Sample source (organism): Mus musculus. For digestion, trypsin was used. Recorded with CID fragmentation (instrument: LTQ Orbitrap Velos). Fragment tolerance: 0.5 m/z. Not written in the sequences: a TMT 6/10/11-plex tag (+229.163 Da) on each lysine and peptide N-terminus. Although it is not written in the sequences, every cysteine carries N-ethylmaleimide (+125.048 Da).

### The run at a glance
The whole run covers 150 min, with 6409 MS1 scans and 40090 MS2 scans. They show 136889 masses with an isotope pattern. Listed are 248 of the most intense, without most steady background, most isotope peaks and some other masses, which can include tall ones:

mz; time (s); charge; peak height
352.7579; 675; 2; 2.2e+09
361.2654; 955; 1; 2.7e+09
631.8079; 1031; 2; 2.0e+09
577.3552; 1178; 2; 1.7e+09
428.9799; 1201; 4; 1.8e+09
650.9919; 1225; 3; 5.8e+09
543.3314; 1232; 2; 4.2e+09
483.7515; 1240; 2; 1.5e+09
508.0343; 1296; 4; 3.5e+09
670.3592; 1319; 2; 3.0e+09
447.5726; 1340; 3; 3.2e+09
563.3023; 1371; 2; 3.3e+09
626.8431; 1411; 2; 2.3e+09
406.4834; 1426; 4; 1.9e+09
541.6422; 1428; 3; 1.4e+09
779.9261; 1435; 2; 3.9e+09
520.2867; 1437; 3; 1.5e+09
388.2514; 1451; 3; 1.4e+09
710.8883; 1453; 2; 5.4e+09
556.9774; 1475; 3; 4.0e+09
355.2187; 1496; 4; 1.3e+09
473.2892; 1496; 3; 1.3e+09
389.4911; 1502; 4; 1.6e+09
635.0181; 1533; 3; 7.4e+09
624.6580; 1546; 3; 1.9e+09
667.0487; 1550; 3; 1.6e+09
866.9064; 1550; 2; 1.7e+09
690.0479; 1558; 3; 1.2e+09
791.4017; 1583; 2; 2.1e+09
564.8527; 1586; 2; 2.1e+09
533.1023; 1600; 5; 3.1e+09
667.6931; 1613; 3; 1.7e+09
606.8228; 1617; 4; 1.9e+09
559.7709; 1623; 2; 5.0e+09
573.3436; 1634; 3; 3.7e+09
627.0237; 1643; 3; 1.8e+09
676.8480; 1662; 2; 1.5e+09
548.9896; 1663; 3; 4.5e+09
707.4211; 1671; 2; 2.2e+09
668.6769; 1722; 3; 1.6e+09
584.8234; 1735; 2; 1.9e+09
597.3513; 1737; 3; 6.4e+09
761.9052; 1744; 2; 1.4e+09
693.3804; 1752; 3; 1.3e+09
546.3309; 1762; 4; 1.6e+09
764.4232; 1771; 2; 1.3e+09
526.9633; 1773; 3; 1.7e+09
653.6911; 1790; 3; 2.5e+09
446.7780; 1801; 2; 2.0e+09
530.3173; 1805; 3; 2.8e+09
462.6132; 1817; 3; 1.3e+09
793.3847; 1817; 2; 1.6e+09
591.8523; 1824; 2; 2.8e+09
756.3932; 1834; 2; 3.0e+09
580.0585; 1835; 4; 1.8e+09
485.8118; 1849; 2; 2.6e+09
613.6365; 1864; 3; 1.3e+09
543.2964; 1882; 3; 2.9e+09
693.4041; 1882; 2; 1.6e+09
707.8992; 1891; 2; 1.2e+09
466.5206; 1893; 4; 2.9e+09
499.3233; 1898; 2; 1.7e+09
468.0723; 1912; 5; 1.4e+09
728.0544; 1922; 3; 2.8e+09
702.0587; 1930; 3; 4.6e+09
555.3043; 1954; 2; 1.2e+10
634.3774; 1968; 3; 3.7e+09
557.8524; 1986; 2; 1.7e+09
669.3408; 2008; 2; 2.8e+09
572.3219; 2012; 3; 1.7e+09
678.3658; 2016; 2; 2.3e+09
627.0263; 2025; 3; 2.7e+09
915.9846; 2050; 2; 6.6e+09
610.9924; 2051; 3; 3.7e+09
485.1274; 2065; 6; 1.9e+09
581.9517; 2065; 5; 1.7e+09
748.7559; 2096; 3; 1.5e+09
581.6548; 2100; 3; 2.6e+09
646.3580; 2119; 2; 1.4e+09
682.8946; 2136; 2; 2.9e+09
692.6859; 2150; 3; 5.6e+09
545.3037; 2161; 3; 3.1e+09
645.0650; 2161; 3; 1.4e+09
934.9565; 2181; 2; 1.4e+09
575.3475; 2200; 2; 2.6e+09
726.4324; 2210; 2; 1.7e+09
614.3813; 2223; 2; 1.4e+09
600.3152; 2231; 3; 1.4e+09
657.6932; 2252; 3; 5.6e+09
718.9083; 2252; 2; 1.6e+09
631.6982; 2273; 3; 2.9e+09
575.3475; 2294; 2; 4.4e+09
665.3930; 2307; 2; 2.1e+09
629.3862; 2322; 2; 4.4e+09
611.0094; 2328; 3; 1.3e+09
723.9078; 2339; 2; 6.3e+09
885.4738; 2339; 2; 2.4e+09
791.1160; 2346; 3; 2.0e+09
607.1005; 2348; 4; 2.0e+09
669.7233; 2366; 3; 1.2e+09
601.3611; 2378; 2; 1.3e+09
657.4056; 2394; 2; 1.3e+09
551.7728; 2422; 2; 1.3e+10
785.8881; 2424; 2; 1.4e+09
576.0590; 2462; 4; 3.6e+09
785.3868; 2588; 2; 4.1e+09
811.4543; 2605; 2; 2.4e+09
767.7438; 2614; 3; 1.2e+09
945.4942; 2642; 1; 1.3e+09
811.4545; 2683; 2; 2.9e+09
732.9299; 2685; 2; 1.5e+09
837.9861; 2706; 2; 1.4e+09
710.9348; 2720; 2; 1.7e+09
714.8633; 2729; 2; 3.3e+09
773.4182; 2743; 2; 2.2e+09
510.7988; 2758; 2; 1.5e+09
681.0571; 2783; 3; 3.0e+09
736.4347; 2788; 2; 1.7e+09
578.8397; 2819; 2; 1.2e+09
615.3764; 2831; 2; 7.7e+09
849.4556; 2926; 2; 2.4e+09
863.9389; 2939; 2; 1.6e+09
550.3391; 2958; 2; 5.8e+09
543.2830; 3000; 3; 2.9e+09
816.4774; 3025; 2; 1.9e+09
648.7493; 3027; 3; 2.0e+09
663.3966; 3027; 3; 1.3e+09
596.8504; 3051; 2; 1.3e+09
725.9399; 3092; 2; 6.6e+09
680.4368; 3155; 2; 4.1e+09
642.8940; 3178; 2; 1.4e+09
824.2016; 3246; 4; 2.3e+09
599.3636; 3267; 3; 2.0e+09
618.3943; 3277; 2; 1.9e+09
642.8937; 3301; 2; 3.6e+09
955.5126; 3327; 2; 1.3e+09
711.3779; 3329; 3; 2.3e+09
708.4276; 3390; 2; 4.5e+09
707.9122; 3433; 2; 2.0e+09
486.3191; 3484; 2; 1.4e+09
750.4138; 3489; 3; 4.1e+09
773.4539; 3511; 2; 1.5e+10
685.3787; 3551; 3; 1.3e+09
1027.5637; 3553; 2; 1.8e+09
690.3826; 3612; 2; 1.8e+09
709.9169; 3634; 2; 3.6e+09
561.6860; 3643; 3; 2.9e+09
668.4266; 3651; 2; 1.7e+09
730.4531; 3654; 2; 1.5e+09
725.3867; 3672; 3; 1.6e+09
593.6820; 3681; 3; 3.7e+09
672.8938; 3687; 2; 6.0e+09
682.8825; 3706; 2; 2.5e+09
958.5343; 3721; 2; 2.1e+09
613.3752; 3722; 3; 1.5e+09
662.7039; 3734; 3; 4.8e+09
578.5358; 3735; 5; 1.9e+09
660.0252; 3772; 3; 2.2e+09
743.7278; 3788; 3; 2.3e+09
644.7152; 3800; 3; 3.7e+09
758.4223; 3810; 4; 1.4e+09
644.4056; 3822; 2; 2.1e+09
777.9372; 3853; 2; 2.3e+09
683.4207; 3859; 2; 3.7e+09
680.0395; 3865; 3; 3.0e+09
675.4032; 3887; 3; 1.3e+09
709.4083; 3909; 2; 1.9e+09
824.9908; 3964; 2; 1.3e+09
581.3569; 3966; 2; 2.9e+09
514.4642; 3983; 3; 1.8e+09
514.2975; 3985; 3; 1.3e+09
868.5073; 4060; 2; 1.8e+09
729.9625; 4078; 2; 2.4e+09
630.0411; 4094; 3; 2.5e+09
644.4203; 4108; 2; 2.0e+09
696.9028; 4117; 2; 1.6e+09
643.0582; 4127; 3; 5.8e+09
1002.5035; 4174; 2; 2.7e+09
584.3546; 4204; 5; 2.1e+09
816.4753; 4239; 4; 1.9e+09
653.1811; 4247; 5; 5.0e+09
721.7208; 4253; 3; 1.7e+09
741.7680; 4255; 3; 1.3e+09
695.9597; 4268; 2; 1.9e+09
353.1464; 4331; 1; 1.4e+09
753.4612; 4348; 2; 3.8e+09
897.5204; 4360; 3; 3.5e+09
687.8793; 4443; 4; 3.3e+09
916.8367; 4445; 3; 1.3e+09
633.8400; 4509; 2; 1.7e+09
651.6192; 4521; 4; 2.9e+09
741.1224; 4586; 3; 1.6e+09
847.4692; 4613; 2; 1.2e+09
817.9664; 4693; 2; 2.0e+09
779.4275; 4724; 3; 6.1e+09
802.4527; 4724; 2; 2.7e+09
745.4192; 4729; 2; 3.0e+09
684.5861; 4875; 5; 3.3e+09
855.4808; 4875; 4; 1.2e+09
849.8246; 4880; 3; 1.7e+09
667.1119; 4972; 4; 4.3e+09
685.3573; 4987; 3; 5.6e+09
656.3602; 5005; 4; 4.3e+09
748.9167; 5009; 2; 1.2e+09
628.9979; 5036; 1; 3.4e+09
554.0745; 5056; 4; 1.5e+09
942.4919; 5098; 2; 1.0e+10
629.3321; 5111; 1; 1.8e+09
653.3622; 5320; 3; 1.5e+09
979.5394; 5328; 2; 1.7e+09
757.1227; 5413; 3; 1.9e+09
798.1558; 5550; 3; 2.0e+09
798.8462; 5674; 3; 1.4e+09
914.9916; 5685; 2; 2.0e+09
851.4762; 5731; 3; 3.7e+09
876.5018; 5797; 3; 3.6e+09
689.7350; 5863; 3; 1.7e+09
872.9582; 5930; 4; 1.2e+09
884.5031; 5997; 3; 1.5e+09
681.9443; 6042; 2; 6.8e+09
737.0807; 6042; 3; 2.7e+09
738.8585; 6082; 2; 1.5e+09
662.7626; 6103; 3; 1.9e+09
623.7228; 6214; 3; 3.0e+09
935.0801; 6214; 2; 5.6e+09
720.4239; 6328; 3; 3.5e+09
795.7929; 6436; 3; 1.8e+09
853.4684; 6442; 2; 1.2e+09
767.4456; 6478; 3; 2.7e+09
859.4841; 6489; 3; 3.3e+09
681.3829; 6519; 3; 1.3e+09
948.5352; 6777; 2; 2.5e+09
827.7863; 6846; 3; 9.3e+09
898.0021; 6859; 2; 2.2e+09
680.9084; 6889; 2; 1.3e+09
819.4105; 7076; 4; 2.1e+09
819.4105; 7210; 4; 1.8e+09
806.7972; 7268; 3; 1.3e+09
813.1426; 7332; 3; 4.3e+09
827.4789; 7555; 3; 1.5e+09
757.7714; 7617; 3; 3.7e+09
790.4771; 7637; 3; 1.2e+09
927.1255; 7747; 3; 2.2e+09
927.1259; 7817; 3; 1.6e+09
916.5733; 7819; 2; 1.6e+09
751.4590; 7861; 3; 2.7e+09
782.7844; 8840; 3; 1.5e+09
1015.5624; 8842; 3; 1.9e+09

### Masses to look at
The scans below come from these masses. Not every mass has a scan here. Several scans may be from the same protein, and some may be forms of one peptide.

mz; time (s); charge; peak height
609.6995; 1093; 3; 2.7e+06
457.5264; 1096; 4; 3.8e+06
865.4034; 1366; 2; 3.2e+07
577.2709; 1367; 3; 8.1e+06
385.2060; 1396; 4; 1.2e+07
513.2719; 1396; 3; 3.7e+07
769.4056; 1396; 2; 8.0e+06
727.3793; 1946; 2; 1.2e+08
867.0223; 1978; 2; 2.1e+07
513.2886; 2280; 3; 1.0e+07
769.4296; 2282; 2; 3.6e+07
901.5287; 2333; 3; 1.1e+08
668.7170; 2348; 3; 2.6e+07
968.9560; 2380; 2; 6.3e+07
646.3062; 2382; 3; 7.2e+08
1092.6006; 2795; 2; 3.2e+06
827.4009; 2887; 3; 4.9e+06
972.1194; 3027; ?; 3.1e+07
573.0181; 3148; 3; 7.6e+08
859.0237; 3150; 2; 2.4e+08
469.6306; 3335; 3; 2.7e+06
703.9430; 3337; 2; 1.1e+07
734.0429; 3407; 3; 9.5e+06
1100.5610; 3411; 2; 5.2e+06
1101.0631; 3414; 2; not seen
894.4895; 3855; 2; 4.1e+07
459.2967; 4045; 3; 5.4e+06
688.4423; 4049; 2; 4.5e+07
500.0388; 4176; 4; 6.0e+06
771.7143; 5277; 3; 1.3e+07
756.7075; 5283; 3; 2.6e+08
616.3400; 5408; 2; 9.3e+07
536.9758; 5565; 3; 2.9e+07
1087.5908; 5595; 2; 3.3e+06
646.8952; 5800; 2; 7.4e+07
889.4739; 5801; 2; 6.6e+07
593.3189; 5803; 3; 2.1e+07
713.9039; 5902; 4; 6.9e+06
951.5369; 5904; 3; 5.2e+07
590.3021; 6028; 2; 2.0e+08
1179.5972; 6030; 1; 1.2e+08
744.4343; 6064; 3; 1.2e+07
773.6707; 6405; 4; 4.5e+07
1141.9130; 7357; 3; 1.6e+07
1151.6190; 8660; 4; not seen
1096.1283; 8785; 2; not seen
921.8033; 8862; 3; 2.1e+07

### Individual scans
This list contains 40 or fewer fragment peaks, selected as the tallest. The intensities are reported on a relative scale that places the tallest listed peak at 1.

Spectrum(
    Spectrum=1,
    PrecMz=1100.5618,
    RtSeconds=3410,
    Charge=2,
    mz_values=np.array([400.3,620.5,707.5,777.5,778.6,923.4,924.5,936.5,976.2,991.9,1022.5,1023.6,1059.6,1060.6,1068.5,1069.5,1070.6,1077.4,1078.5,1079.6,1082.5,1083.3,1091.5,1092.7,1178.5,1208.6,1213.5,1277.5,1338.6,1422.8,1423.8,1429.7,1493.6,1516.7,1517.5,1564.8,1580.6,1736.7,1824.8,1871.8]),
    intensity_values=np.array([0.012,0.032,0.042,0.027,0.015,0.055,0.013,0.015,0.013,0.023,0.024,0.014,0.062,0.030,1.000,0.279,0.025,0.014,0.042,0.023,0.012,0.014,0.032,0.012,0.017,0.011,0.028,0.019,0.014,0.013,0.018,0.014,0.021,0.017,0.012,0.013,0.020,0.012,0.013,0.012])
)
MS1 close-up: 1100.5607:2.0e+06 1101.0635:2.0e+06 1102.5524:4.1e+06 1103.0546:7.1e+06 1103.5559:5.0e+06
Assignment: GISCM(+15.99)NTTVSESPFK
Match confidence: confident, 99%
Next best: n/a
Matched peaks: 620.5 = y3 | 707.5 = y4 | 923.4 = y6 | 1022.5 = y7 | 1178.5 = b8 | 1277.5 = b9 | 1493.6 = b11 | 1580.6 = b12 | 1824.8 = b14 | 1091.5 = parent-H2O^2 | 924.5 = y6 M+1 | 1023.6 = y7 M+1

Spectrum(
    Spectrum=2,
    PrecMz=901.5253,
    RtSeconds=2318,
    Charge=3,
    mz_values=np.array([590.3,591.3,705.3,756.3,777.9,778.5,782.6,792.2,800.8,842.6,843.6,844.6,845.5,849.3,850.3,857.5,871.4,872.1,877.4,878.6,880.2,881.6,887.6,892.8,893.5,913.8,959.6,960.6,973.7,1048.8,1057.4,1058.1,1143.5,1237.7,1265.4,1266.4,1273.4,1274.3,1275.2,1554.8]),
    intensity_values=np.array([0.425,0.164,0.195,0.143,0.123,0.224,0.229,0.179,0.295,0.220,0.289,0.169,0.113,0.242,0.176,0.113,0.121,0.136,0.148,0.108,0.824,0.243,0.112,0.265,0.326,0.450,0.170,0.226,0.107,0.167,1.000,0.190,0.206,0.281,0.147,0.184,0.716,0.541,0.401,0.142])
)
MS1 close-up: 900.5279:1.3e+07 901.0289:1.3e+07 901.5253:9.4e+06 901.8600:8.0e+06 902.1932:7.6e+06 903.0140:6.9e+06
Assignment: GMGDSTVPEQQKVELLRK
Match confidence: fairly confident, 90%
Next best: n/a
Matched peaks: 887.6 = y5 | 800.8 = y9^2 | 913.8 = y11^2 | 1057.4 = y14^2 | 705.3 = y14^3 | 1143.5 = y16^2 | 590.3 = b4 | 778.5 = b6 | 877.4 = b7 | 591.3 = b4 M+1

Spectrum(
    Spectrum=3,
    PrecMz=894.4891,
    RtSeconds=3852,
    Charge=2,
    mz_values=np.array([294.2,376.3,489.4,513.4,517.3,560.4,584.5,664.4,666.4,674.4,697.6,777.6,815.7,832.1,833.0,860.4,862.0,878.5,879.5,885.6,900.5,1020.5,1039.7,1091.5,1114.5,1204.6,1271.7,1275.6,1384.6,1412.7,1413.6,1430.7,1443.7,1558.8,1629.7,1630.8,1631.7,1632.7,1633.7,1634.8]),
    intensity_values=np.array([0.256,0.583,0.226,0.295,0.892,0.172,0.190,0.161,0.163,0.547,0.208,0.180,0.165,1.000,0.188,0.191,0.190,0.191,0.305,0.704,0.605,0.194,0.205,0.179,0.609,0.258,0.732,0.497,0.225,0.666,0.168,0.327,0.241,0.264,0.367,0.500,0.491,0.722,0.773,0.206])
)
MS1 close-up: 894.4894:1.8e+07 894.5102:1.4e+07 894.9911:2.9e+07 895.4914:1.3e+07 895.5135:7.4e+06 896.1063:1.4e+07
Assignment: EDCGLQLDALK
Match confidence: tentative, 60%
Next best: something else (tentative, 40%)
Matched peaks: 376.3 = y1 | 489.4 = y2 | 560.4 = y3 | 1412.7 = b10 | 674.4 = a3 | 885.6 = parent-H2O^2 | 1413.6 = b10 M+1

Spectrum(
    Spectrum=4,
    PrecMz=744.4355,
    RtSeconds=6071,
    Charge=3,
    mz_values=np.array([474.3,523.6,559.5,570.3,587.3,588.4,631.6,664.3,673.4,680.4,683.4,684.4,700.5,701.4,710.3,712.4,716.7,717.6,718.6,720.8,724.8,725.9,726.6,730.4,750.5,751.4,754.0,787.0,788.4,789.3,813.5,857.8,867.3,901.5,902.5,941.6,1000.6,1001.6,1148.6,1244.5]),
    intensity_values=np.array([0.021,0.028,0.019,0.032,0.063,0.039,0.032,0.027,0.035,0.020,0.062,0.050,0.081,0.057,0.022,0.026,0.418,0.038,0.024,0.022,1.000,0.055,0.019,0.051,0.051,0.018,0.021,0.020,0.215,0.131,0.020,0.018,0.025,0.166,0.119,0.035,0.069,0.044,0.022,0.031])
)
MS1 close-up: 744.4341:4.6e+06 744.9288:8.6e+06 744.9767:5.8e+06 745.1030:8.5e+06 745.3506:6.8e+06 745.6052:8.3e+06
Assignment: MTNRPSETAALLEVLK
Match confidence: tentative, 55%
Next best: something else (tentative, 45%)
Matched peaks: 750.5 = y12^2 | 570.3 = y3-H2O | 700.5 = y4-NH3

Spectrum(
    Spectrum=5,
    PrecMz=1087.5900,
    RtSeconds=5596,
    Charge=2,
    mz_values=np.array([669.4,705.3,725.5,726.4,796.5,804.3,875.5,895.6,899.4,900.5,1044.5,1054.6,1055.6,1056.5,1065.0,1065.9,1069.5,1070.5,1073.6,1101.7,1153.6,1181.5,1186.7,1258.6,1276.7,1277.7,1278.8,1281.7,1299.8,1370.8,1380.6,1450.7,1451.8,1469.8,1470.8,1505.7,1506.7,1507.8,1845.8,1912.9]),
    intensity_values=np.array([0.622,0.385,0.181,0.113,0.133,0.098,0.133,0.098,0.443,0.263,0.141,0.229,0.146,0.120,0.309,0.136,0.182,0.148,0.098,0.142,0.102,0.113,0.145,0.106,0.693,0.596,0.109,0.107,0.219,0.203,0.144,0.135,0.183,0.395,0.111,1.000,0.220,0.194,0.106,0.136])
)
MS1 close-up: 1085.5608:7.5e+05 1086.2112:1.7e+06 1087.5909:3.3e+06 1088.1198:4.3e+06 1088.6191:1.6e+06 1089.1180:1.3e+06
Assignment: VAGPN(+0.98)GYAILLAVPGSSDSR
Match confidence: fairly confident, 90%
Next best: n/a
Matched peaks: 705.3 = y7 | 804.3 = y8 | 875.5 = y9 | 1101.7 = y11 | 1505.7 = y15 | 669.4 = b5 | 726.4 = b6 | 1073.6 = b9 | 1186.7 = b10 | 1299.8 = b11 | 1370.8 = b12 | 1469.8 = b13 | 1912.9 = b18 | 1281.7 = b11-H2O | 1451.8 = b13-H2O | 1470.8 = b13 M+1 | 1506.7 = y15 M+1

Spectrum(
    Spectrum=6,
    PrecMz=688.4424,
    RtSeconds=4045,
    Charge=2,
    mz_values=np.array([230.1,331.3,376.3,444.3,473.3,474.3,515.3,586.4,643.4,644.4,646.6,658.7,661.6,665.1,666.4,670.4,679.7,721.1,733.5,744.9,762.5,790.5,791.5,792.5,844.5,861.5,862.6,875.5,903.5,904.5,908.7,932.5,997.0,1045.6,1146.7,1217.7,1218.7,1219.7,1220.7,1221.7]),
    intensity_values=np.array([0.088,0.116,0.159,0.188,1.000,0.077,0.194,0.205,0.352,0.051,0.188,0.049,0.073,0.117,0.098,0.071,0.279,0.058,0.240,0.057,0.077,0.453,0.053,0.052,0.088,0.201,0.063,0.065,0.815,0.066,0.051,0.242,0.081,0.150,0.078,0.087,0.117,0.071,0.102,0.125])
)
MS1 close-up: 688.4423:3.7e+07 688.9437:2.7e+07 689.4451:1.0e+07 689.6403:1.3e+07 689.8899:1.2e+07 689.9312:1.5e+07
Assignment: TLAQFLPK
Match confidence: confident, 99%
Next best: n/a
Matched peaks: 376.3 = y1 | 473.3 = y2 | 586.4 = y3 | 733.5 = y4 | 861.5 = y5 | 932.5 = y6 | 1045.6 = y7 | 331.3 = b1 | 444.3 = b2 | 515.3 = b3 | 643.4 = b4 | 790.5 = b5 | 903.5 = b6 | 844.5 = y5-NH3 | 762.5 = a5 | 875.5 = a6 | 679.7 = parent-H2O^2 | 474.3 = y2 M+1 | 644.4 = b4 M+1 | 791.5 = b5 M+1 | 862.6 = y5 M+1 | 904.5 = b6 M+1

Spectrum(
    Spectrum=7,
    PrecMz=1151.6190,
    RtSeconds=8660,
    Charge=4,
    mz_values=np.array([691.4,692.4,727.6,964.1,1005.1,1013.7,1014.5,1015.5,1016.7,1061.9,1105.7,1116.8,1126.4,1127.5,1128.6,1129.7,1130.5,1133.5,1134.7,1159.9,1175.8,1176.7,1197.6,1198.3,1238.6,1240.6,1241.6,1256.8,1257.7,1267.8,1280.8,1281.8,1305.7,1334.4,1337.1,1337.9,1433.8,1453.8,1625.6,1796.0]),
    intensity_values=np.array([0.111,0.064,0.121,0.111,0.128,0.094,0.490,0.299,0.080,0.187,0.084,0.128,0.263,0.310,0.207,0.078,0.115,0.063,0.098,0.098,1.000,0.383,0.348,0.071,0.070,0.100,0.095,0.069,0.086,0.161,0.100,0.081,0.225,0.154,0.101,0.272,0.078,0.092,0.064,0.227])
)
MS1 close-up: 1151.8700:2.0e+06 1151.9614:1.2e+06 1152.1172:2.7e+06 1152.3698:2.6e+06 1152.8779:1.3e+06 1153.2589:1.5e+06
Assignment: KGALEGSSGSASQSSSEIEVPLLGSSGSAEVELPLLSCK
Match confidence: fairly confident, 90%
Next best: n/a
Matched peaks: 691.4 = y3 | 1256.8 = y8 | 1005.1 = b17^2 | 1061.9 = b18^2 | 1126.4 = b19^2 | 1175.8 = b20^2 | 1280.8 = b22^2 | 1337.1 = b23^2 | 1238.6 = y8-H2O | 1625.6 = y12-NH3 | 1014.5 = y6 or b6 | 1127.5 = y7 or y19^2 | 692.4 = y3 M+1

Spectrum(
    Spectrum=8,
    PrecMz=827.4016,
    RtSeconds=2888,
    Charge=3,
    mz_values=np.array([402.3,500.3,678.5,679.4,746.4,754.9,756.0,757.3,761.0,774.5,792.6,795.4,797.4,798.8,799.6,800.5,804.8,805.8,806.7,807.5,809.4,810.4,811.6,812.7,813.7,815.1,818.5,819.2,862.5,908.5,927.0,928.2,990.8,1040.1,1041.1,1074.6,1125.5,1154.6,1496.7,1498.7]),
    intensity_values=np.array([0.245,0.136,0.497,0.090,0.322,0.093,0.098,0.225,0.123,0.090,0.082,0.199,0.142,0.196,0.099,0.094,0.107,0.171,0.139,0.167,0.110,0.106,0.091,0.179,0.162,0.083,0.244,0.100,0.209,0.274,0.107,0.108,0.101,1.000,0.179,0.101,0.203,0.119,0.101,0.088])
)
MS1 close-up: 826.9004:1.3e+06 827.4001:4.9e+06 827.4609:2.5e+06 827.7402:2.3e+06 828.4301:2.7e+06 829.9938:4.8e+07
Assignment: GDPEEPVGDSQLGQWRPCR
Match confidence: fairly confident, 90%
Next best: n/a
Matched peaks: 500.3 = y3 | 678.5 = y10^2 | 862.5 = y14^2 | 927.0 = y15^2 | 1040.1 = y17^2 | 402.3 = b2 | 757.3 = b5 | 1125.5 = b9

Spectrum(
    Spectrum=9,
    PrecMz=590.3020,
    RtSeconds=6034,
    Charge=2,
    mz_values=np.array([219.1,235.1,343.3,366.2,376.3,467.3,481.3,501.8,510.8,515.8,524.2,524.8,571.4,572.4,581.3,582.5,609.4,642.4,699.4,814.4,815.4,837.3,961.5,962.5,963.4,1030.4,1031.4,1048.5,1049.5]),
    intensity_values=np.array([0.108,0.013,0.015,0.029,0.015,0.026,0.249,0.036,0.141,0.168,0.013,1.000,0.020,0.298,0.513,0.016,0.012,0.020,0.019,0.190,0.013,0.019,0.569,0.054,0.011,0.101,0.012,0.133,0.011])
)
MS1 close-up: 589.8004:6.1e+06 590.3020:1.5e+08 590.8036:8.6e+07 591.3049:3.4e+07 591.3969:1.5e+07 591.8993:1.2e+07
Assignment: ICAGDFSL
Match confidence: confident, 99%
Next best: n/a
Matched peaks: 219.1 = y2 | 366.2 = y3 | 481.3 = y4 | 343.3 = b1 | 571.4 = b2 | 699.4 = b4 | 814.4 = b5 | 961.5 = b6 | 1048.5 = b7 | 1030.4 = b7-H2O | 581.3 = parent-H2O^2 | 815.4 = b5 M+1 | 962.5 = b6 M+1 | 1031.4 = b7-H2O M+1 | 1049.5 = b7 M+1

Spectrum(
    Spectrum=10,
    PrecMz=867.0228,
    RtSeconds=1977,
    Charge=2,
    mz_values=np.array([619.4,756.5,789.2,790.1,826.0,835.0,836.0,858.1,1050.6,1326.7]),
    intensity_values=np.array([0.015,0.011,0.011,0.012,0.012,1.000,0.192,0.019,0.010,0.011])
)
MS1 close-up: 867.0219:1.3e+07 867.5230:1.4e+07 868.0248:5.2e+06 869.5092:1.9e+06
Assignment: LFEM(+15.99)AYKK
Match confidence: tentative, 60%
Next best: something else (tentative, 40%)
Matched peaks: 619.4 = b3

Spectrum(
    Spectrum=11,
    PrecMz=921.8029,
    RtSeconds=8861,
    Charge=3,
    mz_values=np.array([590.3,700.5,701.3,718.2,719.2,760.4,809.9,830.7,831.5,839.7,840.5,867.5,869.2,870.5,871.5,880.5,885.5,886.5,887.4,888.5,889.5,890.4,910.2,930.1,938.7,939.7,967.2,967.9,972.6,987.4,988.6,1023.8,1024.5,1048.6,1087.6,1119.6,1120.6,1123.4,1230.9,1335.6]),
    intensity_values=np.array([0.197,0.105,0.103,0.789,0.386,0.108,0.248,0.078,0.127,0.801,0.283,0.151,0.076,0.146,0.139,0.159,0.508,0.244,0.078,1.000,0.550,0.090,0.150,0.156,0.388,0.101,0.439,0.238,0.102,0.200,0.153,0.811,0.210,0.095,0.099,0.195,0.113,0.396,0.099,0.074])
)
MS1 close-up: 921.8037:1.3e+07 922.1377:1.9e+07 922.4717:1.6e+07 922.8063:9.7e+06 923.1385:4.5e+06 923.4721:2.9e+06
Assignment: LLGDASVSFTDNCVVGIQANTER
Match confidence: fairly confident, 90%
Next best: n/a
Matched peaks: 590.3 = y5 | 718.2 = y6 | 831.5 = y7 | 888.5 = y8 | 987.4 = y9 | 885.5 = b7 | 972.6 = b8 | 1119.6 = b9 | 1335.6 = b11 | 839.7 = b13^2 | 938.7 = b15^2 | 967.2 = b16^2 | 1023.8 = b17^2 | 1087.6 = b18^2 | 1123.4 = b19^2 | 1230.9 = b21^2 | 870.5 = y8-H2O | 867.5 = b7-H2O | 830.7 = b13-H2O^2 | 719.2 = y6 M+1 | 886.5 = b7 M+1 | 889.5 = y8 M+1 | 988.6 = y9 M+1 | 1120.6 = b9 M+1

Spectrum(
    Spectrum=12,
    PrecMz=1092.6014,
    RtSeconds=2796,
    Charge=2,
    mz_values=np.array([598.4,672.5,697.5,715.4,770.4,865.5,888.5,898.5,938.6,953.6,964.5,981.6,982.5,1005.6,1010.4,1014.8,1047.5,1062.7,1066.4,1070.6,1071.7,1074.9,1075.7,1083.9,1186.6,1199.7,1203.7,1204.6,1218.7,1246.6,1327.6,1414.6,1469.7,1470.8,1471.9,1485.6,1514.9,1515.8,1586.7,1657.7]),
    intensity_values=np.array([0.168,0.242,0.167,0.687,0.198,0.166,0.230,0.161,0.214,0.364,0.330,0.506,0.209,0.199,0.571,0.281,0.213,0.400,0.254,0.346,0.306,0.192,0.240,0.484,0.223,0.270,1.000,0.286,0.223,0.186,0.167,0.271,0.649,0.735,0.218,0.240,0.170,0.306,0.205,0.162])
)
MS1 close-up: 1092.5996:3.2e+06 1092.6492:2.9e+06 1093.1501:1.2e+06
Assignment: ALLATASQCQQPAGNK
Match confidence: fairly confident, 90%
Next best: n/a
Matched peaks: 715.4 = y5 | 1199.7 = y8 | 1327.6 = y9 | 1414.6 = y10 | 1485.6 = y11 | 1586.7 = y12 | 1657.7 = y13 | 598.4 = b4 | 770.4 = b6 | 1469.7 = b11 | 953.6 = y7-H2O | 1083.9 = parent-H2O^2 | 1470.8 = b11 M+1

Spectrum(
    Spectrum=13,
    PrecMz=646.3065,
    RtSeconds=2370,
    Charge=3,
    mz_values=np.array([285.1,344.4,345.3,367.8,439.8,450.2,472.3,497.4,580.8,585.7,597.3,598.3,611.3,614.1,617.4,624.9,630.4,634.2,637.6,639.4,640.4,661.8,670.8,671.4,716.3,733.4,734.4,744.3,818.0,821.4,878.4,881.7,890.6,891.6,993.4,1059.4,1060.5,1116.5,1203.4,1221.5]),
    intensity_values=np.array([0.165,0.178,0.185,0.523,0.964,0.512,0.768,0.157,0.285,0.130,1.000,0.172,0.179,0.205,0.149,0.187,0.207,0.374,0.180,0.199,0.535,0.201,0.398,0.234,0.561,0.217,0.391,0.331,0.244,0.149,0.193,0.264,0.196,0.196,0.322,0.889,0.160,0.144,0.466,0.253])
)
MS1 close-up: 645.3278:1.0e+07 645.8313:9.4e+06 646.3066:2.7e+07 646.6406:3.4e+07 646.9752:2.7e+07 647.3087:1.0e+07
Assignment: NQPFCDGSHFFQR
Match confidence: confident, 99%
Next best: n/a
Matched peaks: 450.2 = y3 | 597.3 = y4 | 734.4 = y5 | 367.8 = y5^2 | 821.4 = y6 | 878.4 = y7 | 439.8 = y7^2 | 993.4 = y8 | 497.4 = y8^2 | 1221.5 = y9 | 611.3 = y9^2 | 733.4 = y11^2 | 472.3 = b2 | 716.3 = b4 | 1059.4 = b6 | 1116.5 = b7 | 1203.4 = b8 | 670.8 = b9^2 | 744.3 = b10^2 | 818.0 = b11^2 | 881.7 = b12^2 | 661.8 = b9-H2O^2 | 285.1 = y2-H2O or b3^2 | 640.4 = parent-H2O^3 | 598.3 = y4 M+1 | 1060.5 = b6 M+1

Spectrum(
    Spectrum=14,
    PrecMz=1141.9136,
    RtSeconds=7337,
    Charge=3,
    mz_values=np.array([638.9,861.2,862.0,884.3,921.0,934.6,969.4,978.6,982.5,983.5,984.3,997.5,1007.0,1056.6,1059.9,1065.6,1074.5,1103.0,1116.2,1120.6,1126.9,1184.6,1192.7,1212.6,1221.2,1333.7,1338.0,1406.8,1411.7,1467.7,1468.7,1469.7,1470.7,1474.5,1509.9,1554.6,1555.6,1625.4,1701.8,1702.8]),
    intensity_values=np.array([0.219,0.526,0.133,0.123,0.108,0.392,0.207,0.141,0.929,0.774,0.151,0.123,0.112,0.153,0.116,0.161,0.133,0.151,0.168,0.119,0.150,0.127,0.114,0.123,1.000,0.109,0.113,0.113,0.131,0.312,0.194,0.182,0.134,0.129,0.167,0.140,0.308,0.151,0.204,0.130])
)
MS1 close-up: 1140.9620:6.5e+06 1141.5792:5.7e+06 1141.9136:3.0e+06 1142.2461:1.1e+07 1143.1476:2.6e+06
Assignment: no reliable match

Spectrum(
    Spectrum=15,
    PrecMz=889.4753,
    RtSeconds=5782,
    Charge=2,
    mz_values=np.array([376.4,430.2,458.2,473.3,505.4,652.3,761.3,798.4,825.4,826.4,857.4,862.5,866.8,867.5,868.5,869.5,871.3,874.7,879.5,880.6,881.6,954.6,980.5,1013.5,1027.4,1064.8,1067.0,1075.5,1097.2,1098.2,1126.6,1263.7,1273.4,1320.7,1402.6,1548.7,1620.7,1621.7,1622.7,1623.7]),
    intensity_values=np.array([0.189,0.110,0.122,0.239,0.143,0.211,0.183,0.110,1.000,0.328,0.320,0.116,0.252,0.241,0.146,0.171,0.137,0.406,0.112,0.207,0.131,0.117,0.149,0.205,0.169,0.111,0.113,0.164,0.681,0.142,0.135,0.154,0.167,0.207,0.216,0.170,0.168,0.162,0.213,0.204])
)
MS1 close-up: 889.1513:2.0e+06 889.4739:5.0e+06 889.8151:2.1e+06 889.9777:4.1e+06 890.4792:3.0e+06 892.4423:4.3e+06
Assignment: CGPWTNLFEK
Match confidence: confident, 99%
Next best: n/a
Matched peaks: 376.4 = y1 | 505.4 = y2 | 652.3 = y3 | 879.5 = y5 | 980.5 = y6 | 1263.7 = y8 | 1320.7 = y9 | 458.2 = b1 | 798.4 = b4 | 1013.5 = b6 | 1126.6 = b7 | 1402.6 = b9 | 862.5 = y5-NH3 | 430.2 = a1 | 880.6 = parent-H2O^2

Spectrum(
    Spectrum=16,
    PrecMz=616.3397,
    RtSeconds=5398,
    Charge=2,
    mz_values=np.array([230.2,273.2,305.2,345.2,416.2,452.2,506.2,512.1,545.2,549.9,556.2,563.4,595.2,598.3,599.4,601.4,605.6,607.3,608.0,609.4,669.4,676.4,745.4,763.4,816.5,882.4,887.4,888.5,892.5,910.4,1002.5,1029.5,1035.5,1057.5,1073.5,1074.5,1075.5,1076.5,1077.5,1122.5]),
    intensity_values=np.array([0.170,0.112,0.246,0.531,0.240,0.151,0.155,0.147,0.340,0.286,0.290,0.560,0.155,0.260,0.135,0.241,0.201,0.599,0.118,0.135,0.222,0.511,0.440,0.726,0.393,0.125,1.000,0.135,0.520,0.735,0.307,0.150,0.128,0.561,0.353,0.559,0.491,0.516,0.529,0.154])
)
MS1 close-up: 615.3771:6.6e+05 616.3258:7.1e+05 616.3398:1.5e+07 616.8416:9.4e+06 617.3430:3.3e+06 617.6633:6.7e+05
Assignment: DAFLSFFR
Match confidence: confident, 99%
Next best: n/a
Matched peaks: 556.2 = y4 | 669.4 = y5 | 816.5 = y6 | 887.4 = y7 | 345.2 = b1 | 416.2 = b2 | 563.4 = b3 | 676.4 = b4 | 763.4 = b5 | 910.4 = b6 | 1057.5 = b7 | 305.2 = y2-NH3 | 452.2 = y3-NH3 | 545.2 = b3-H2O | 745.4 = b5-H2O | 892.5 = b6-H2O | 882.4 = a6 | 1029.5 = a7 | 607.3 = parent-H2O^2 | 888.5 = y7 M+1

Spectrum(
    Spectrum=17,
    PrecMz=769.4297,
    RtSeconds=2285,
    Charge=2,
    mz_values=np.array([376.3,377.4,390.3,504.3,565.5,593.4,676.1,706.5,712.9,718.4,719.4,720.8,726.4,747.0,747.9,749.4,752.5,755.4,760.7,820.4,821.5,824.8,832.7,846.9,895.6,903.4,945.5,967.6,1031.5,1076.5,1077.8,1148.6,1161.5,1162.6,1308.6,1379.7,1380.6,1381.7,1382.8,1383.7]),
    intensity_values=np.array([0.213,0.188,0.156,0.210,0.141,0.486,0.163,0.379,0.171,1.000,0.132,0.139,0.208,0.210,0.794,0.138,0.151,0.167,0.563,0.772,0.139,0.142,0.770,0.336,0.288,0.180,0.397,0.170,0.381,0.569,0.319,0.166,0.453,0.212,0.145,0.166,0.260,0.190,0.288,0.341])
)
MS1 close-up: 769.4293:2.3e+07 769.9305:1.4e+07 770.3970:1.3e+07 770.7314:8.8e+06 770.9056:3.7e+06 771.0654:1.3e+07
Assignment: FSEINPNMK
Match confidence: confident, 99%
Next best: n/a
Matched peaks: 376.3 = y1 | 718.4 = y4 | 832.7 = y5 | 945.5 = y6 | 1161.5 = y8 | 593.4 = b3 | 706.5 = b4 | 820.4 = b5 | 1031.5 = b7 | 565.5 = a3 | 760.7 = parent-H2O^2 | 719.4 = y4 M+1 | 821.5 = b5 M+1

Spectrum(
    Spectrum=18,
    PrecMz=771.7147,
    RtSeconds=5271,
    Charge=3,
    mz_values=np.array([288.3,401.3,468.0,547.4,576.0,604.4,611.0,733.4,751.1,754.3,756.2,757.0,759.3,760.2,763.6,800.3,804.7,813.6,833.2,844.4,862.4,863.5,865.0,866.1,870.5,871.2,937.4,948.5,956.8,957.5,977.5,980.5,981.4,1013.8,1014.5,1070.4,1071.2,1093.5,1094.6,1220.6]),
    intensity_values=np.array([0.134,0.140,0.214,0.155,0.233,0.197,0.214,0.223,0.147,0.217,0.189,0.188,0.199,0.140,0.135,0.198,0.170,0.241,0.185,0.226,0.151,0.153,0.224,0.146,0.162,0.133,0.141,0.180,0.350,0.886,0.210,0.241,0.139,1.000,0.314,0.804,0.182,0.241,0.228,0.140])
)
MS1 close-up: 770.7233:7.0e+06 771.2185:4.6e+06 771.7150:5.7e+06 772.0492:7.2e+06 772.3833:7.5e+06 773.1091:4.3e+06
Assignment: S(+27.99)TNGDTFLGGEDFDQALLR
Match confidence: doubtful, 15%
Next best: STNGDT(+27.99)FLGGEDFDQALLR (doubtful, 15%); ST(+27.99)NGDTFLGGEDFDQALLR (doubtful, 10%); something else (tentative, 60%)
Too few site-determining ions to place the modification firmly.
Matched peaks (best match): 288.3 = y2 | 401.3 = y3 | 862.4 = y7 | 977.5 = y8 | 1220.6 = y11 | 611.0 = y11^2 | 833.2 = b6 | 980.5 = b7 | 1093.5 = b8 | 576.0 = b9^2 | 604.4 = b10^2 | 800.3 = b13^2 | 956.8 = b16^2 | 1013.8 = b17^2 | 1070.4 = b18^2 | 844.4 = y7-H2O | 981.4 = b7 M+1

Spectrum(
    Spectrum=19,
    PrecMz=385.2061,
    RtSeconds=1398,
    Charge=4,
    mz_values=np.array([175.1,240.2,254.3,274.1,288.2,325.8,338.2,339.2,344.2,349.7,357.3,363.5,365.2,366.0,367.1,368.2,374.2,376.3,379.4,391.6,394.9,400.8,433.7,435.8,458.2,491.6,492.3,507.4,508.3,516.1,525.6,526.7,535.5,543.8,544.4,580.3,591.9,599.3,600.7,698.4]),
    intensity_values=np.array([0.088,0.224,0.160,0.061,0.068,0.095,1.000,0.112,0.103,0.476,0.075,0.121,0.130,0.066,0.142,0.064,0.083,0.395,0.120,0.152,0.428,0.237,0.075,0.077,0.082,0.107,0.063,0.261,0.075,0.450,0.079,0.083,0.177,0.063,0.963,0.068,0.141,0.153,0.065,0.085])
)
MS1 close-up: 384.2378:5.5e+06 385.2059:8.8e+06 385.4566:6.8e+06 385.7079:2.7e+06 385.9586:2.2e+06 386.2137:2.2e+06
Assignment: NYSHALDGLYR
Match confidence: confident, 99%
Next best: n/a
Matched peaks: 175.1 = y1 | 338.2 = y2 | 344.2 = b1 | 458.2 = b6^2 | 544.4 = b8^2 | 600.7 = b9^2 | 591.9 = b9-H2O^2 | 516.1 = y9^2 or b7^2

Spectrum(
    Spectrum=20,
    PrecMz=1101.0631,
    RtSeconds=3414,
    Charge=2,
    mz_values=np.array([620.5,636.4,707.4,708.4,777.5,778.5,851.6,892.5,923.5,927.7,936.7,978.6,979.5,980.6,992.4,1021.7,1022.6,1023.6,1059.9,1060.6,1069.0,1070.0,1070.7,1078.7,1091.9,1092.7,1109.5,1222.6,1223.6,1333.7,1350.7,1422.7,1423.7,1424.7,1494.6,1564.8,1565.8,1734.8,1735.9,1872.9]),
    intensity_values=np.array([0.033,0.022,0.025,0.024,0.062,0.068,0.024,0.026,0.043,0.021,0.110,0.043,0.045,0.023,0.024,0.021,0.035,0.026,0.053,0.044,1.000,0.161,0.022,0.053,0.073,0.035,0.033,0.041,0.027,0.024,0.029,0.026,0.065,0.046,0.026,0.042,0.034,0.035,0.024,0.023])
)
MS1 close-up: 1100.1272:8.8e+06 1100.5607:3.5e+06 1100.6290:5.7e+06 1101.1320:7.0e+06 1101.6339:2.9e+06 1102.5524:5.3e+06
Assignment: NWNM(+15.99)EETRTSSPFK
Match confidence: tentative, 55%
Next best: DESKSSEDSSAEDK (doubtful, 5%); something else (tentative, 40%)
More than one peptide fits the precursor and some of the fragments.
Matched peaks (best match): 620.5 = y3 | 707.4 = y4 | 1494.6 = b10 | 777.5 = y5-NH3 | 1564.8 = b11-NH3 | 892.5 = a5 | 1021.7 = a6 | 1565.8 = b11-NH3 M+1

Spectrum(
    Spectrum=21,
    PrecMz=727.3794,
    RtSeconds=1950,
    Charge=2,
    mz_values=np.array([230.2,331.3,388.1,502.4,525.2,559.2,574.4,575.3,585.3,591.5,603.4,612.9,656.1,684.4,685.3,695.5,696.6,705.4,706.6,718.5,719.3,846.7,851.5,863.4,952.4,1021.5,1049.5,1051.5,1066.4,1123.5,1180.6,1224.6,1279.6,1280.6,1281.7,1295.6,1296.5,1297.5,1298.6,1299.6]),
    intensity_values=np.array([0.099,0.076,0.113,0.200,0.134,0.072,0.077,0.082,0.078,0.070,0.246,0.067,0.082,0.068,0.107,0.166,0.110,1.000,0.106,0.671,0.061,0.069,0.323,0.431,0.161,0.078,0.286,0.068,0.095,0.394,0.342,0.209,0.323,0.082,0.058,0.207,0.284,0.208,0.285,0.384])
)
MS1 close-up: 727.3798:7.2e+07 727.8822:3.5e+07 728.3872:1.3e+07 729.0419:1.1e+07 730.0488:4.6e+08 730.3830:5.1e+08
Assignment: TGNTPYWMVR
Match confidence: confident, 99%
Next best: n/a
Matched peaks: 591.5 = y4 | 851.5 = y6 | 952.4 = y7 | 1066.4 = y8 | 1123.5 = y9 | 331.3 = b1 | 388.1 = b2 | 502.4 = b3 | 603.4 = b4 | 863.4 = b6 | 1049.5 = b7 | 1180.6 = b8 | 1279.6 = b9 | 574.4 = y4-NH3 | 585.3 = b4-H2O | 575.3 = a4 | 1021.5 = a7 | 718.5 = parent-H2O^2 | 1280.6 = b9 M+1

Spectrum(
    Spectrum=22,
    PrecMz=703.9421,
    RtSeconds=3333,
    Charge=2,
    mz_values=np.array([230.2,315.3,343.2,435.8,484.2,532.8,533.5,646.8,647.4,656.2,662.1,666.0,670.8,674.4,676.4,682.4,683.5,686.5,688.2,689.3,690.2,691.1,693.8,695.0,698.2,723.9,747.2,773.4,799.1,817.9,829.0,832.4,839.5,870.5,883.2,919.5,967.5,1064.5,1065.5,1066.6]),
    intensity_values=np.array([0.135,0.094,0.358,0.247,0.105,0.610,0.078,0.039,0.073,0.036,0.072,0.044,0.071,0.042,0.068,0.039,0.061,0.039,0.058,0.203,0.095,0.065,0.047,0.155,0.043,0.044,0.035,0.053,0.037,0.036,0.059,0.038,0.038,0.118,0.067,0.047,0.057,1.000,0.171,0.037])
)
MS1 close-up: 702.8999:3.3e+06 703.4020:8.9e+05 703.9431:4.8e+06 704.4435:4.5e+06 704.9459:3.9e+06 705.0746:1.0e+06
Assignment: LPPPPPPPLPR
Match confidence: confident, 99%
Next best: n/a
Matched peaks: 676.4 = y6 | 773.4 = y7 | 870.5 = y8 | 435.8 = y8^2 | 967.5 = y9 | 484.2 = y9^2 | 1064.5 = y10 | 532.8 = y10^2 | 343.2 = b1 | 315.3 = a1 | 695.0 = parent-H2O^2 | 1065.5 = y10 M+1

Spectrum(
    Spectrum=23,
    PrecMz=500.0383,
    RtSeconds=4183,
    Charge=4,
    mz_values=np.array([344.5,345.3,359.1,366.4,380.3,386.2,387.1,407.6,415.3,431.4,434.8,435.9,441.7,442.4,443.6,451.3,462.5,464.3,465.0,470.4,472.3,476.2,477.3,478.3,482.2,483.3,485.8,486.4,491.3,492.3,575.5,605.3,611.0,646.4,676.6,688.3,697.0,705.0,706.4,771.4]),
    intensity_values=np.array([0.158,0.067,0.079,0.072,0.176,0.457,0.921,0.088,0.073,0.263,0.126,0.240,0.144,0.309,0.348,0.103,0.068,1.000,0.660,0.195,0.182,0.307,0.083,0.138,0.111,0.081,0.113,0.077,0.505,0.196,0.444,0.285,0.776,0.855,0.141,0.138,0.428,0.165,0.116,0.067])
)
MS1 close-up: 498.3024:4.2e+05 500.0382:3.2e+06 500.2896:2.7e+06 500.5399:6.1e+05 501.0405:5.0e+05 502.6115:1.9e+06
Assignment: N(+0.98)FLTAAIRPHGIFGPR
Match confidence: confident, 98%
Next best: n/a
Matched peaks: 476.2 = y4 | 575.5 = y10^2 | 611.0 = y11^2 | 431.4 = y12^3 | 697.0 = y13^2 | 605.3 = b3 | 706.4 = b4 | 676.6 = b10^2 | 705.0 = b11^2 | 464.3 = a2 | 646.4 = y6 or y12^2 | 477.3 = y4 M+1

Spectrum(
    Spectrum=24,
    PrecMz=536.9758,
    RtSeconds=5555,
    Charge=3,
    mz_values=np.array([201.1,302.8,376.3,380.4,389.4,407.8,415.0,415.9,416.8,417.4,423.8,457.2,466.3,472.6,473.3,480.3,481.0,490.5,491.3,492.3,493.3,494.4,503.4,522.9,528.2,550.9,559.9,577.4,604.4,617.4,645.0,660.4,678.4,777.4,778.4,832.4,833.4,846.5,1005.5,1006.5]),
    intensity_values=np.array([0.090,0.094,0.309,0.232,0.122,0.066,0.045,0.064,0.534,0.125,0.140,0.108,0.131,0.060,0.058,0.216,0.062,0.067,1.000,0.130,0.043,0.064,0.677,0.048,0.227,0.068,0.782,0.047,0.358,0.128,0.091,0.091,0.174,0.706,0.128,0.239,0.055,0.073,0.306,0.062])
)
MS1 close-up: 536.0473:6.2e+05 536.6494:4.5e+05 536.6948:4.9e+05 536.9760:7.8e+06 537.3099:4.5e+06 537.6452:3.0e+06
Assignment: SIFTVCLDK
Match confidence: confident, 99%
Next best: n/a
Matched peaks: 376.3 = y1 | 491.3 = y2 | 604.4 = y3 | 302.8 = y3^2 | 832.4 = y4 | 416.8 = y4^2 | 466.3 = y5^2 | 577.4 = b3 | 678.4 = b4 | 777.4 = b5 | 389.4 = b5^2 | 1005.5 = b6 | 503.4 = b6^2 | 559.9 = b7^2 | 617.4 = b8^2 | 473.3 = y2-H2O | 407.8 = y4-H2O^2 | 457.2 = y5-H2O^2 | 660.4 = b4-H2O | 380.4 = b5-H2O^2 | 494.4 = b6-H2O^2 | 550.9 = b7-H2O^2 | 492.3 = y2 M+1 | 778.4 = b5 M+1 | 833.4 = y4 M+1 | 1006.5 = b6 M+1

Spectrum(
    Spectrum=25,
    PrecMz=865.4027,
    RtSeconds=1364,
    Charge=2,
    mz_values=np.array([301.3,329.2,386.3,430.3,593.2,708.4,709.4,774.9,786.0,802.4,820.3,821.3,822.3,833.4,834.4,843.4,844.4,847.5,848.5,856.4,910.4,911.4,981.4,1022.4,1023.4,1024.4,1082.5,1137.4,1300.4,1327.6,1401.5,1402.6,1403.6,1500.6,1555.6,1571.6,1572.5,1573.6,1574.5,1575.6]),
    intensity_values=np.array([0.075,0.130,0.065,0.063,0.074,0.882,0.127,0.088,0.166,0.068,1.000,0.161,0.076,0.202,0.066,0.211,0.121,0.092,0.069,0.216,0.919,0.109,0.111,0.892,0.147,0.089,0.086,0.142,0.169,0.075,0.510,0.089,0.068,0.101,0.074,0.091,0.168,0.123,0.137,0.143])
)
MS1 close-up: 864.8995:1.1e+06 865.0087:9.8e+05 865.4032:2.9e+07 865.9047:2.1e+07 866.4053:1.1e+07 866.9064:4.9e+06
Assignment: VTYDSDATSSACR
Match confidence: confident, 99%
Next best: n/a
Matched peaks: 820.3 = y7 | 1022.4 = y9 | 1137.4 = y10 | 1300.4 = y11 | 1401.5 = y12 | 329.2 = b1 | 430.3 = b2 | 593.2 = b3 | 708.4 = b4 | 910.4 = b6 | 981.4 = b7 | 1082.5 = b8 | 1327.6 = b11 | 1555.6 = b12 | 386.3 = y2-NH3 | 802.4 = y7-H2O | 301.3 = a1 | 856.4 = parent-H2O^2 | 709.4 = b4 M+1 | 821.3 = y7 M+1 | 911.4 = b6 M+1 | 1023.4 = y9 M+1 | 1402.6 = y12 M+1

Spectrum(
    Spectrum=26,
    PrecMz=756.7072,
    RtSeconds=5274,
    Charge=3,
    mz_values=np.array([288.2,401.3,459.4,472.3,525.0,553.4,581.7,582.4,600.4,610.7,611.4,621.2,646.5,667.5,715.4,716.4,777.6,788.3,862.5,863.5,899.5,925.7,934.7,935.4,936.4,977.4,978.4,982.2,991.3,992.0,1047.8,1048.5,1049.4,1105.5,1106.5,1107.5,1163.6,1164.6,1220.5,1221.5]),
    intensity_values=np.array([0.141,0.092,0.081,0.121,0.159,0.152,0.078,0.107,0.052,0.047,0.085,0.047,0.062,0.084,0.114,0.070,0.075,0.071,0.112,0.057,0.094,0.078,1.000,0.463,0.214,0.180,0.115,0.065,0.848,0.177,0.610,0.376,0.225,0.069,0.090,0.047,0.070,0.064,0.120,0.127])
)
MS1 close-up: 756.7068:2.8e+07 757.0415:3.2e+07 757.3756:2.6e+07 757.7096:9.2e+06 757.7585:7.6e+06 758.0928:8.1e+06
Assignment: STN(-17.03)GDTFLGGEDFDQALLR
Match confidence: leaning, 70%
Next best: something else (doubtful, 30%)
Matched peaks: 288.2 = y2 | 401.3 = y3 | 472.3 = y4 | 600.4 = y5 | 715.4 = y6 | 862.5 = y7 | 977.4 = y8 | 1106.5 = y9 | 1163.6 = y10 | 1220.5 = y11 | 610.7 = y11^2 | 667.5 = y12^2 | 788.3 = b6 | 1048.5 = b8 | 525.0 = b8^2 | 1105.5 = b9 | 553.4 = b9^2 | 581.7 = b10^2 | 646.5 = b11^2 | 777.6 = b13^2 | 934.7 = b16^2 | 991.3 = b17^2 | 1047.8 = b18^2 | 716.4 = y6 M+1 | 863.5 = y7 M+1 | 978.4 = y8 M+1 | 1049.4 = b8 M+1 | 1107.5 = y9 M+1 | 1164.6 = y10 M+1

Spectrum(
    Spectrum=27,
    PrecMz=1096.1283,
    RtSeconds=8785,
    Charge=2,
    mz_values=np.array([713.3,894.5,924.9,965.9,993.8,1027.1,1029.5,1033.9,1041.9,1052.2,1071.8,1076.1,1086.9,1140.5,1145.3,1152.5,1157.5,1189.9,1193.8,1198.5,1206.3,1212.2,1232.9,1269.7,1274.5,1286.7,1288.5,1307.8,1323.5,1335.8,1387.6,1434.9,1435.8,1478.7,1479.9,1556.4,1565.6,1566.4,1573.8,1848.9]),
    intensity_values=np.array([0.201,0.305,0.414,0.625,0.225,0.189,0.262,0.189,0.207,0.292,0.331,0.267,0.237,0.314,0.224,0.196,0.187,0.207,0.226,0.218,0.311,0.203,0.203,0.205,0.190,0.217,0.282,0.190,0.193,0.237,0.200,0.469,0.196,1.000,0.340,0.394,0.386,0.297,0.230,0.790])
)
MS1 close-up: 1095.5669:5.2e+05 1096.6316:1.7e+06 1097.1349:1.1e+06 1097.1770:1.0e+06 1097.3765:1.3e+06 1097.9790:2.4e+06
Assignment: LPSGEPLQFVFEEIK
Match confidence: fairly confident, 90%
Next best: n/a
Matched peaks: 894.5 = y5 | 1140.5 = y7 | 1478.7 = y10 | 1848.9 = y14 | 924.9 = y14^2 | 713.3 = b5 | 1198.5 = b9 | 1573.8 = b12 | 1269.7 = a10 | 1086.9 = parent-H2O^2 | 1479.9 = y10 M+1

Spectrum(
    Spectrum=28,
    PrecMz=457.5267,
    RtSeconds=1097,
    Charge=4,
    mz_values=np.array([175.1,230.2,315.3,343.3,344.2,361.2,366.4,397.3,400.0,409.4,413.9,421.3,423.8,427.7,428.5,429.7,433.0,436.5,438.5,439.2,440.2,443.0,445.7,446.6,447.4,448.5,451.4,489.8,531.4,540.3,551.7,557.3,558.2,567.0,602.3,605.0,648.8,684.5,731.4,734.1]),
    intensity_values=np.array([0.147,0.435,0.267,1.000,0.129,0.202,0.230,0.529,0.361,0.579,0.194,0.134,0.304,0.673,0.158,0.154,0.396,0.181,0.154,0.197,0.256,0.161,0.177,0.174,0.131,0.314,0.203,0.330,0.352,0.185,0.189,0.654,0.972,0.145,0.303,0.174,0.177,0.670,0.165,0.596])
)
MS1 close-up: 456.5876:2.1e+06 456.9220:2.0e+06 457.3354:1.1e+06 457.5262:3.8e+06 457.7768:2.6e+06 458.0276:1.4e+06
Assignment: RKQPQEAAVWR
Match confidence: confident, 99%
Next best: n/a
Matched peaks: 175.1 = y1 | 361.2 = y2 | 531.4 = y4 | 602.3 = y5 | 731.4 = y6 | 366.4 = y6^2 | 436.5 = b3^2 | 409.4 = b6^3 | 648.8 = b7^2 | 684.5 = b8^2 | 734.1 = b9^2 | 489.8 = b9^3 | 343.3 = y2-H2O

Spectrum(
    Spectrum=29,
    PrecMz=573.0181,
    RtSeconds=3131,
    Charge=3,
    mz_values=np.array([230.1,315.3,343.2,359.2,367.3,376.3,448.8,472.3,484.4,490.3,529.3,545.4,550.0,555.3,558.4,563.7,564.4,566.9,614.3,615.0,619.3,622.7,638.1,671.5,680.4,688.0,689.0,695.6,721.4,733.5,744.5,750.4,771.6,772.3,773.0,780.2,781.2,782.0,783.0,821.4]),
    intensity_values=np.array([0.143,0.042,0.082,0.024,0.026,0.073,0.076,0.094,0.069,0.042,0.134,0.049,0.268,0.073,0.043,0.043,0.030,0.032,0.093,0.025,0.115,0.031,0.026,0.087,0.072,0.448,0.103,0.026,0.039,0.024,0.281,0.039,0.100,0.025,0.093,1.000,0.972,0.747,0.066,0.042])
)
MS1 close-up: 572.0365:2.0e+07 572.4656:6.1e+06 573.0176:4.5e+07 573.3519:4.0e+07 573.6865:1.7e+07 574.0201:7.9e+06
Assignment: LFEMAYKK
Match confidence: confident, 99%
Next best: n/a
Matched peaks: 376.3 = y1 | 733.5 = y2 | 448.8 = y3^2 | 550.0 = y5^2 | 614.3 = y6^2 | 688.0 = y7^2 | 343.2 = b1 | 490.3 = b2 | 619.3 = b3 | 750.4 = b4 | 821.4 = b5 | 671.5 = b7^2 | 359.2 = y1-NH3 | 472.3 = b2-H2O | 315.3 = a1

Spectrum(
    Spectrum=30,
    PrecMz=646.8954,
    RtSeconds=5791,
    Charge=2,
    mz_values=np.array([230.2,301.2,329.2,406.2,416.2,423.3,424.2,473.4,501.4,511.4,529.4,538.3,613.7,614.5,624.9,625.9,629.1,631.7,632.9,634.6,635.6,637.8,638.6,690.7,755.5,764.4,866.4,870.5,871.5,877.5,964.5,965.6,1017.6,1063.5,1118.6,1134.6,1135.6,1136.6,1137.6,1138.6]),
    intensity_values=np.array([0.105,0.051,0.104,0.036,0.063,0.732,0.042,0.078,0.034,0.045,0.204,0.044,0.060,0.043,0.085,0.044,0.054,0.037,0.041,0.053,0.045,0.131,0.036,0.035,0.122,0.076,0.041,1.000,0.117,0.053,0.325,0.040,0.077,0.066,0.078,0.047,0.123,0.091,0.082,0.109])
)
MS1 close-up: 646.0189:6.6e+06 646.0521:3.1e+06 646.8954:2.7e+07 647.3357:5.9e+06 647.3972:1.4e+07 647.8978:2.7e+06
Assignment: VSILLDFTR
Match confidence: confident, 99%
Next best: n/a
Matched peaks: 423.3 = y3 | 538.3 = y4 | 764.4 = y6 | 877.5 = y7 | 964.5 = y8 | 329.2 = b1 | 416.2 = b2 | 529.4 = b3 | 755.5 = b5 | 870.5 = b6 | 1017.6 = b7 | 1118.6 = b8 | 406.2 = y3-NH3 | 511.4 = b3-H2O | 301.2 = a1 | 501.4 = a3 | 637.8 = parent-H2O^2 | 424.2 = y3 M+1 | 871.5 = b6 M+1 | 965.6 = y8 M+1

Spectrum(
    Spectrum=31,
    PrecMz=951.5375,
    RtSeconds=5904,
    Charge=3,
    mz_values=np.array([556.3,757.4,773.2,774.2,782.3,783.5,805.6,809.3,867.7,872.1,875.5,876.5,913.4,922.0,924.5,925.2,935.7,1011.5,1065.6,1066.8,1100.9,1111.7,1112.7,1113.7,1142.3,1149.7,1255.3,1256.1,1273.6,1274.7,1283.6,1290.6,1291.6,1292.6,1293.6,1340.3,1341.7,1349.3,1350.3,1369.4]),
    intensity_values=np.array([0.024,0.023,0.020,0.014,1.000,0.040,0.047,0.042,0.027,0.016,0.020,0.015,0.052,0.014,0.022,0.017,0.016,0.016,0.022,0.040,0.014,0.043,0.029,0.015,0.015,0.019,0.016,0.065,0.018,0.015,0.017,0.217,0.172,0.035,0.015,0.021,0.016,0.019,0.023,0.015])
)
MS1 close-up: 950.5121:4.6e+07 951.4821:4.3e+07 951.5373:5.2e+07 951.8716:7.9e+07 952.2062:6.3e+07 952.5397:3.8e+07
Assignment: INVYNDLNDPVVRPLGSENLLLR
Match confidence: fairly confident, 90%
Next best: n/a
Matched peaks: 757.4 = y6 | 1111.7 = y10 | 782.3 = y14^2 | 556.3 = b3 | 1290.6 = b9 | 1112.7 = y10 M+1 | 1291.6 = b9 M+1

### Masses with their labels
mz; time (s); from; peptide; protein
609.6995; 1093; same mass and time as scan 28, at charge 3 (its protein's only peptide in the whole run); RKQPQEAAVWR; Pcyox1l (rests on one peptide)
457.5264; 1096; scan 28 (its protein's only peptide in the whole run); RKQPQEAAVWR; Pcyox1l (rests on one peptide)
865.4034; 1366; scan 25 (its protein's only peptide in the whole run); VTYDSDATSSACR; Leprot (rests on one peptide)
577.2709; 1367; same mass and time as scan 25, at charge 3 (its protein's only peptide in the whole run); VTYDSDATSSACR; Leprot (rests on one peptide)
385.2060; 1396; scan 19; NYSHALDGLYR; Slc25a10
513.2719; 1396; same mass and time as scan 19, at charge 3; NYSHALDGLYR; Slc25a10
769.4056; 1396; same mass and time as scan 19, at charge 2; NYSHALDGLYR; Slc25a10
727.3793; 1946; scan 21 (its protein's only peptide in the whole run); TGNTPYWMVR; Ctso (rests on one peptide)
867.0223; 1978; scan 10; LFEM(+15.99)AYKK (uncertain); Hspa9, if the peptide is right
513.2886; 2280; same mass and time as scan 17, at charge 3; FSEINPNMK; Adgre5
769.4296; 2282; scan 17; FSEINPNMK; Adgre5
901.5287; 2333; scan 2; GMGDSTVPEQQKVELLRK; Crat
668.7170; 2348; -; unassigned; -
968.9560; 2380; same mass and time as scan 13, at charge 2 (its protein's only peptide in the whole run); NQPFCDGSHFFQR; Cisd3 (rests on one peptide)
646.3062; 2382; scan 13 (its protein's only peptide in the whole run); NQPFCDGSHFFQR; Cisd3 (rests on one peptide)
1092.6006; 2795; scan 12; ALLATASQCQQPAGNK; Cap1
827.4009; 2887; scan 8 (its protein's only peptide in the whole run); GDPEEPVGDSQLGQWRPCR; Pwwp3a (rests on one peptide)
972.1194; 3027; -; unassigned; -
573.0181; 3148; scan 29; LFEMAYKK; Hspa9
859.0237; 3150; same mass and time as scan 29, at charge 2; LFEMAYKK; Hspa9
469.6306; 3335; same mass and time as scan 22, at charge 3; LPPPPPPPLPR; Rbm15
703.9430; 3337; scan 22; LPPPPPPPLPR; Rbm15
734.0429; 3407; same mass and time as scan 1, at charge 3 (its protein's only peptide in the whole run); GISCM(+15.99)NTTVSESPFK; Ppa1 (rests on one peptide)
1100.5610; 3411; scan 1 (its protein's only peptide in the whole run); GISCM(+15.99)NTTVSESPFK; Ppa1 (rests on one peptide)
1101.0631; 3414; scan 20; NWNM(+15.99)EETRTSSPFK (uncertain); -
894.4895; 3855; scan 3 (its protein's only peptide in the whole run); EDCGLQLDALK (uncertain); Cd177, if the peptide is right (rests on one peptide)
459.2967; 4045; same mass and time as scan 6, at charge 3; TLAQFLPK; Adgre5
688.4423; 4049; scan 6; TLAQFLPK; Adgre5
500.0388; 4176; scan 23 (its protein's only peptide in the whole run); N(+0.98)FLTAAIRPHGIFGPR; Nsdhl (rests on one peptide)
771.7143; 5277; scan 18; S(+27.99)TNGDTFLGGEDFDQALLR (only a guess); Hspa9, if the peptide is right
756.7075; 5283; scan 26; STN(-17.03)GDTFLGGEDFDQALLR (uncertain); Hspa9, if the peptide is right
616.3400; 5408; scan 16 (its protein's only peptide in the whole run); DAFLSFFR; Aars2 (rests on one peptide)
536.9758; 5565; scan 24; SIFTVCLDK; Crat
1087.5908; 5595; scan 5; VAGPN(+0.98)GYAILLAVPGSSDSR; Rbm15
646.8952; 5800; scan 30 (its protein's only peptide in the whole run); VSILLDFTR; Pgs1 (rests on one peptide)
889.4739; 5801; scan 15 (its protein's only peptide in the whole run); CGPWTNLFEK; Ldah (rests on one peptide)
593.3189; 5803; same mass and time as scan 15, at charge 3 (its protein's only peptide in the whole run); CGPWTNLFEK; Ldah (rests on one peptide)
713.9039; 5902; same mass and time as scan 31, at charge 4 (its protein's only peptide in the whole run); INVYNDLNDPVVRPLGSENLLLR; Atp11a (rests on one peptide)
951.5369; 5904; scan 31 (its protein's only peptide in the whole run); INVYNDLNDPVVRPLGSENLLLR; Atp11a (rests on one peptide)
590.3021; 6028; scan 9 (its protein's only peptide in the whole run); ICAGDFSL; Slc27a1 (rests on one peptide)
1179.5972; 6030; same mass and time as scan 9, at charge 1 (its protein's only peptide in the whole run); ICAGDFSL; Slc27a1 (rests on one peptide)
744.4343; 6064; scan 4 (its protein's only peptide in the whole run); MTNRPSETAALLEVLK (uncertain); Rp1, if the peptide is right (rests on one peptide)
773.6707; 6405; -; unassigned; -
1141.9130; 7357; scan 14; unassigned; -
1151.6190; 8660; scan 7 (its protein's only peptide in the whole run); KGALEGSSGSASQSSSEIEVPLLGSSGSAEVELPLLSCK; Cdkn2aip (rests on one peptide)
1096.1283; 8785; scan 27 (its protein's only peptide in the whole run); LPSGEPLQFVFEEIK; Selenon (rests on one peptide)
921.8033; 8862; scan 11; LLGDASVSFTDNCVVGIQANTER; Fh

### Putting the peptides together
- Scans 2 and 24: 2 peptides of Carnitine O-acetyltransferase (Crat, P47934). These scans cover residues 282-290 and 481-498 of its 626 residues.
- Scans 5 and 22: 2 peptides of RNA-binding protein 15 (Rbm15, Q0VBL3). These scans cover residues 314-324 and 852-871 of its 962 residues.
- Scans 6 and 17: 2 peptides of Adhesion G protein-coupled receptor E5 (Adgre5, Q9Z0M6). These scans cover residues 338-345 and 706-714 of its 818 residues.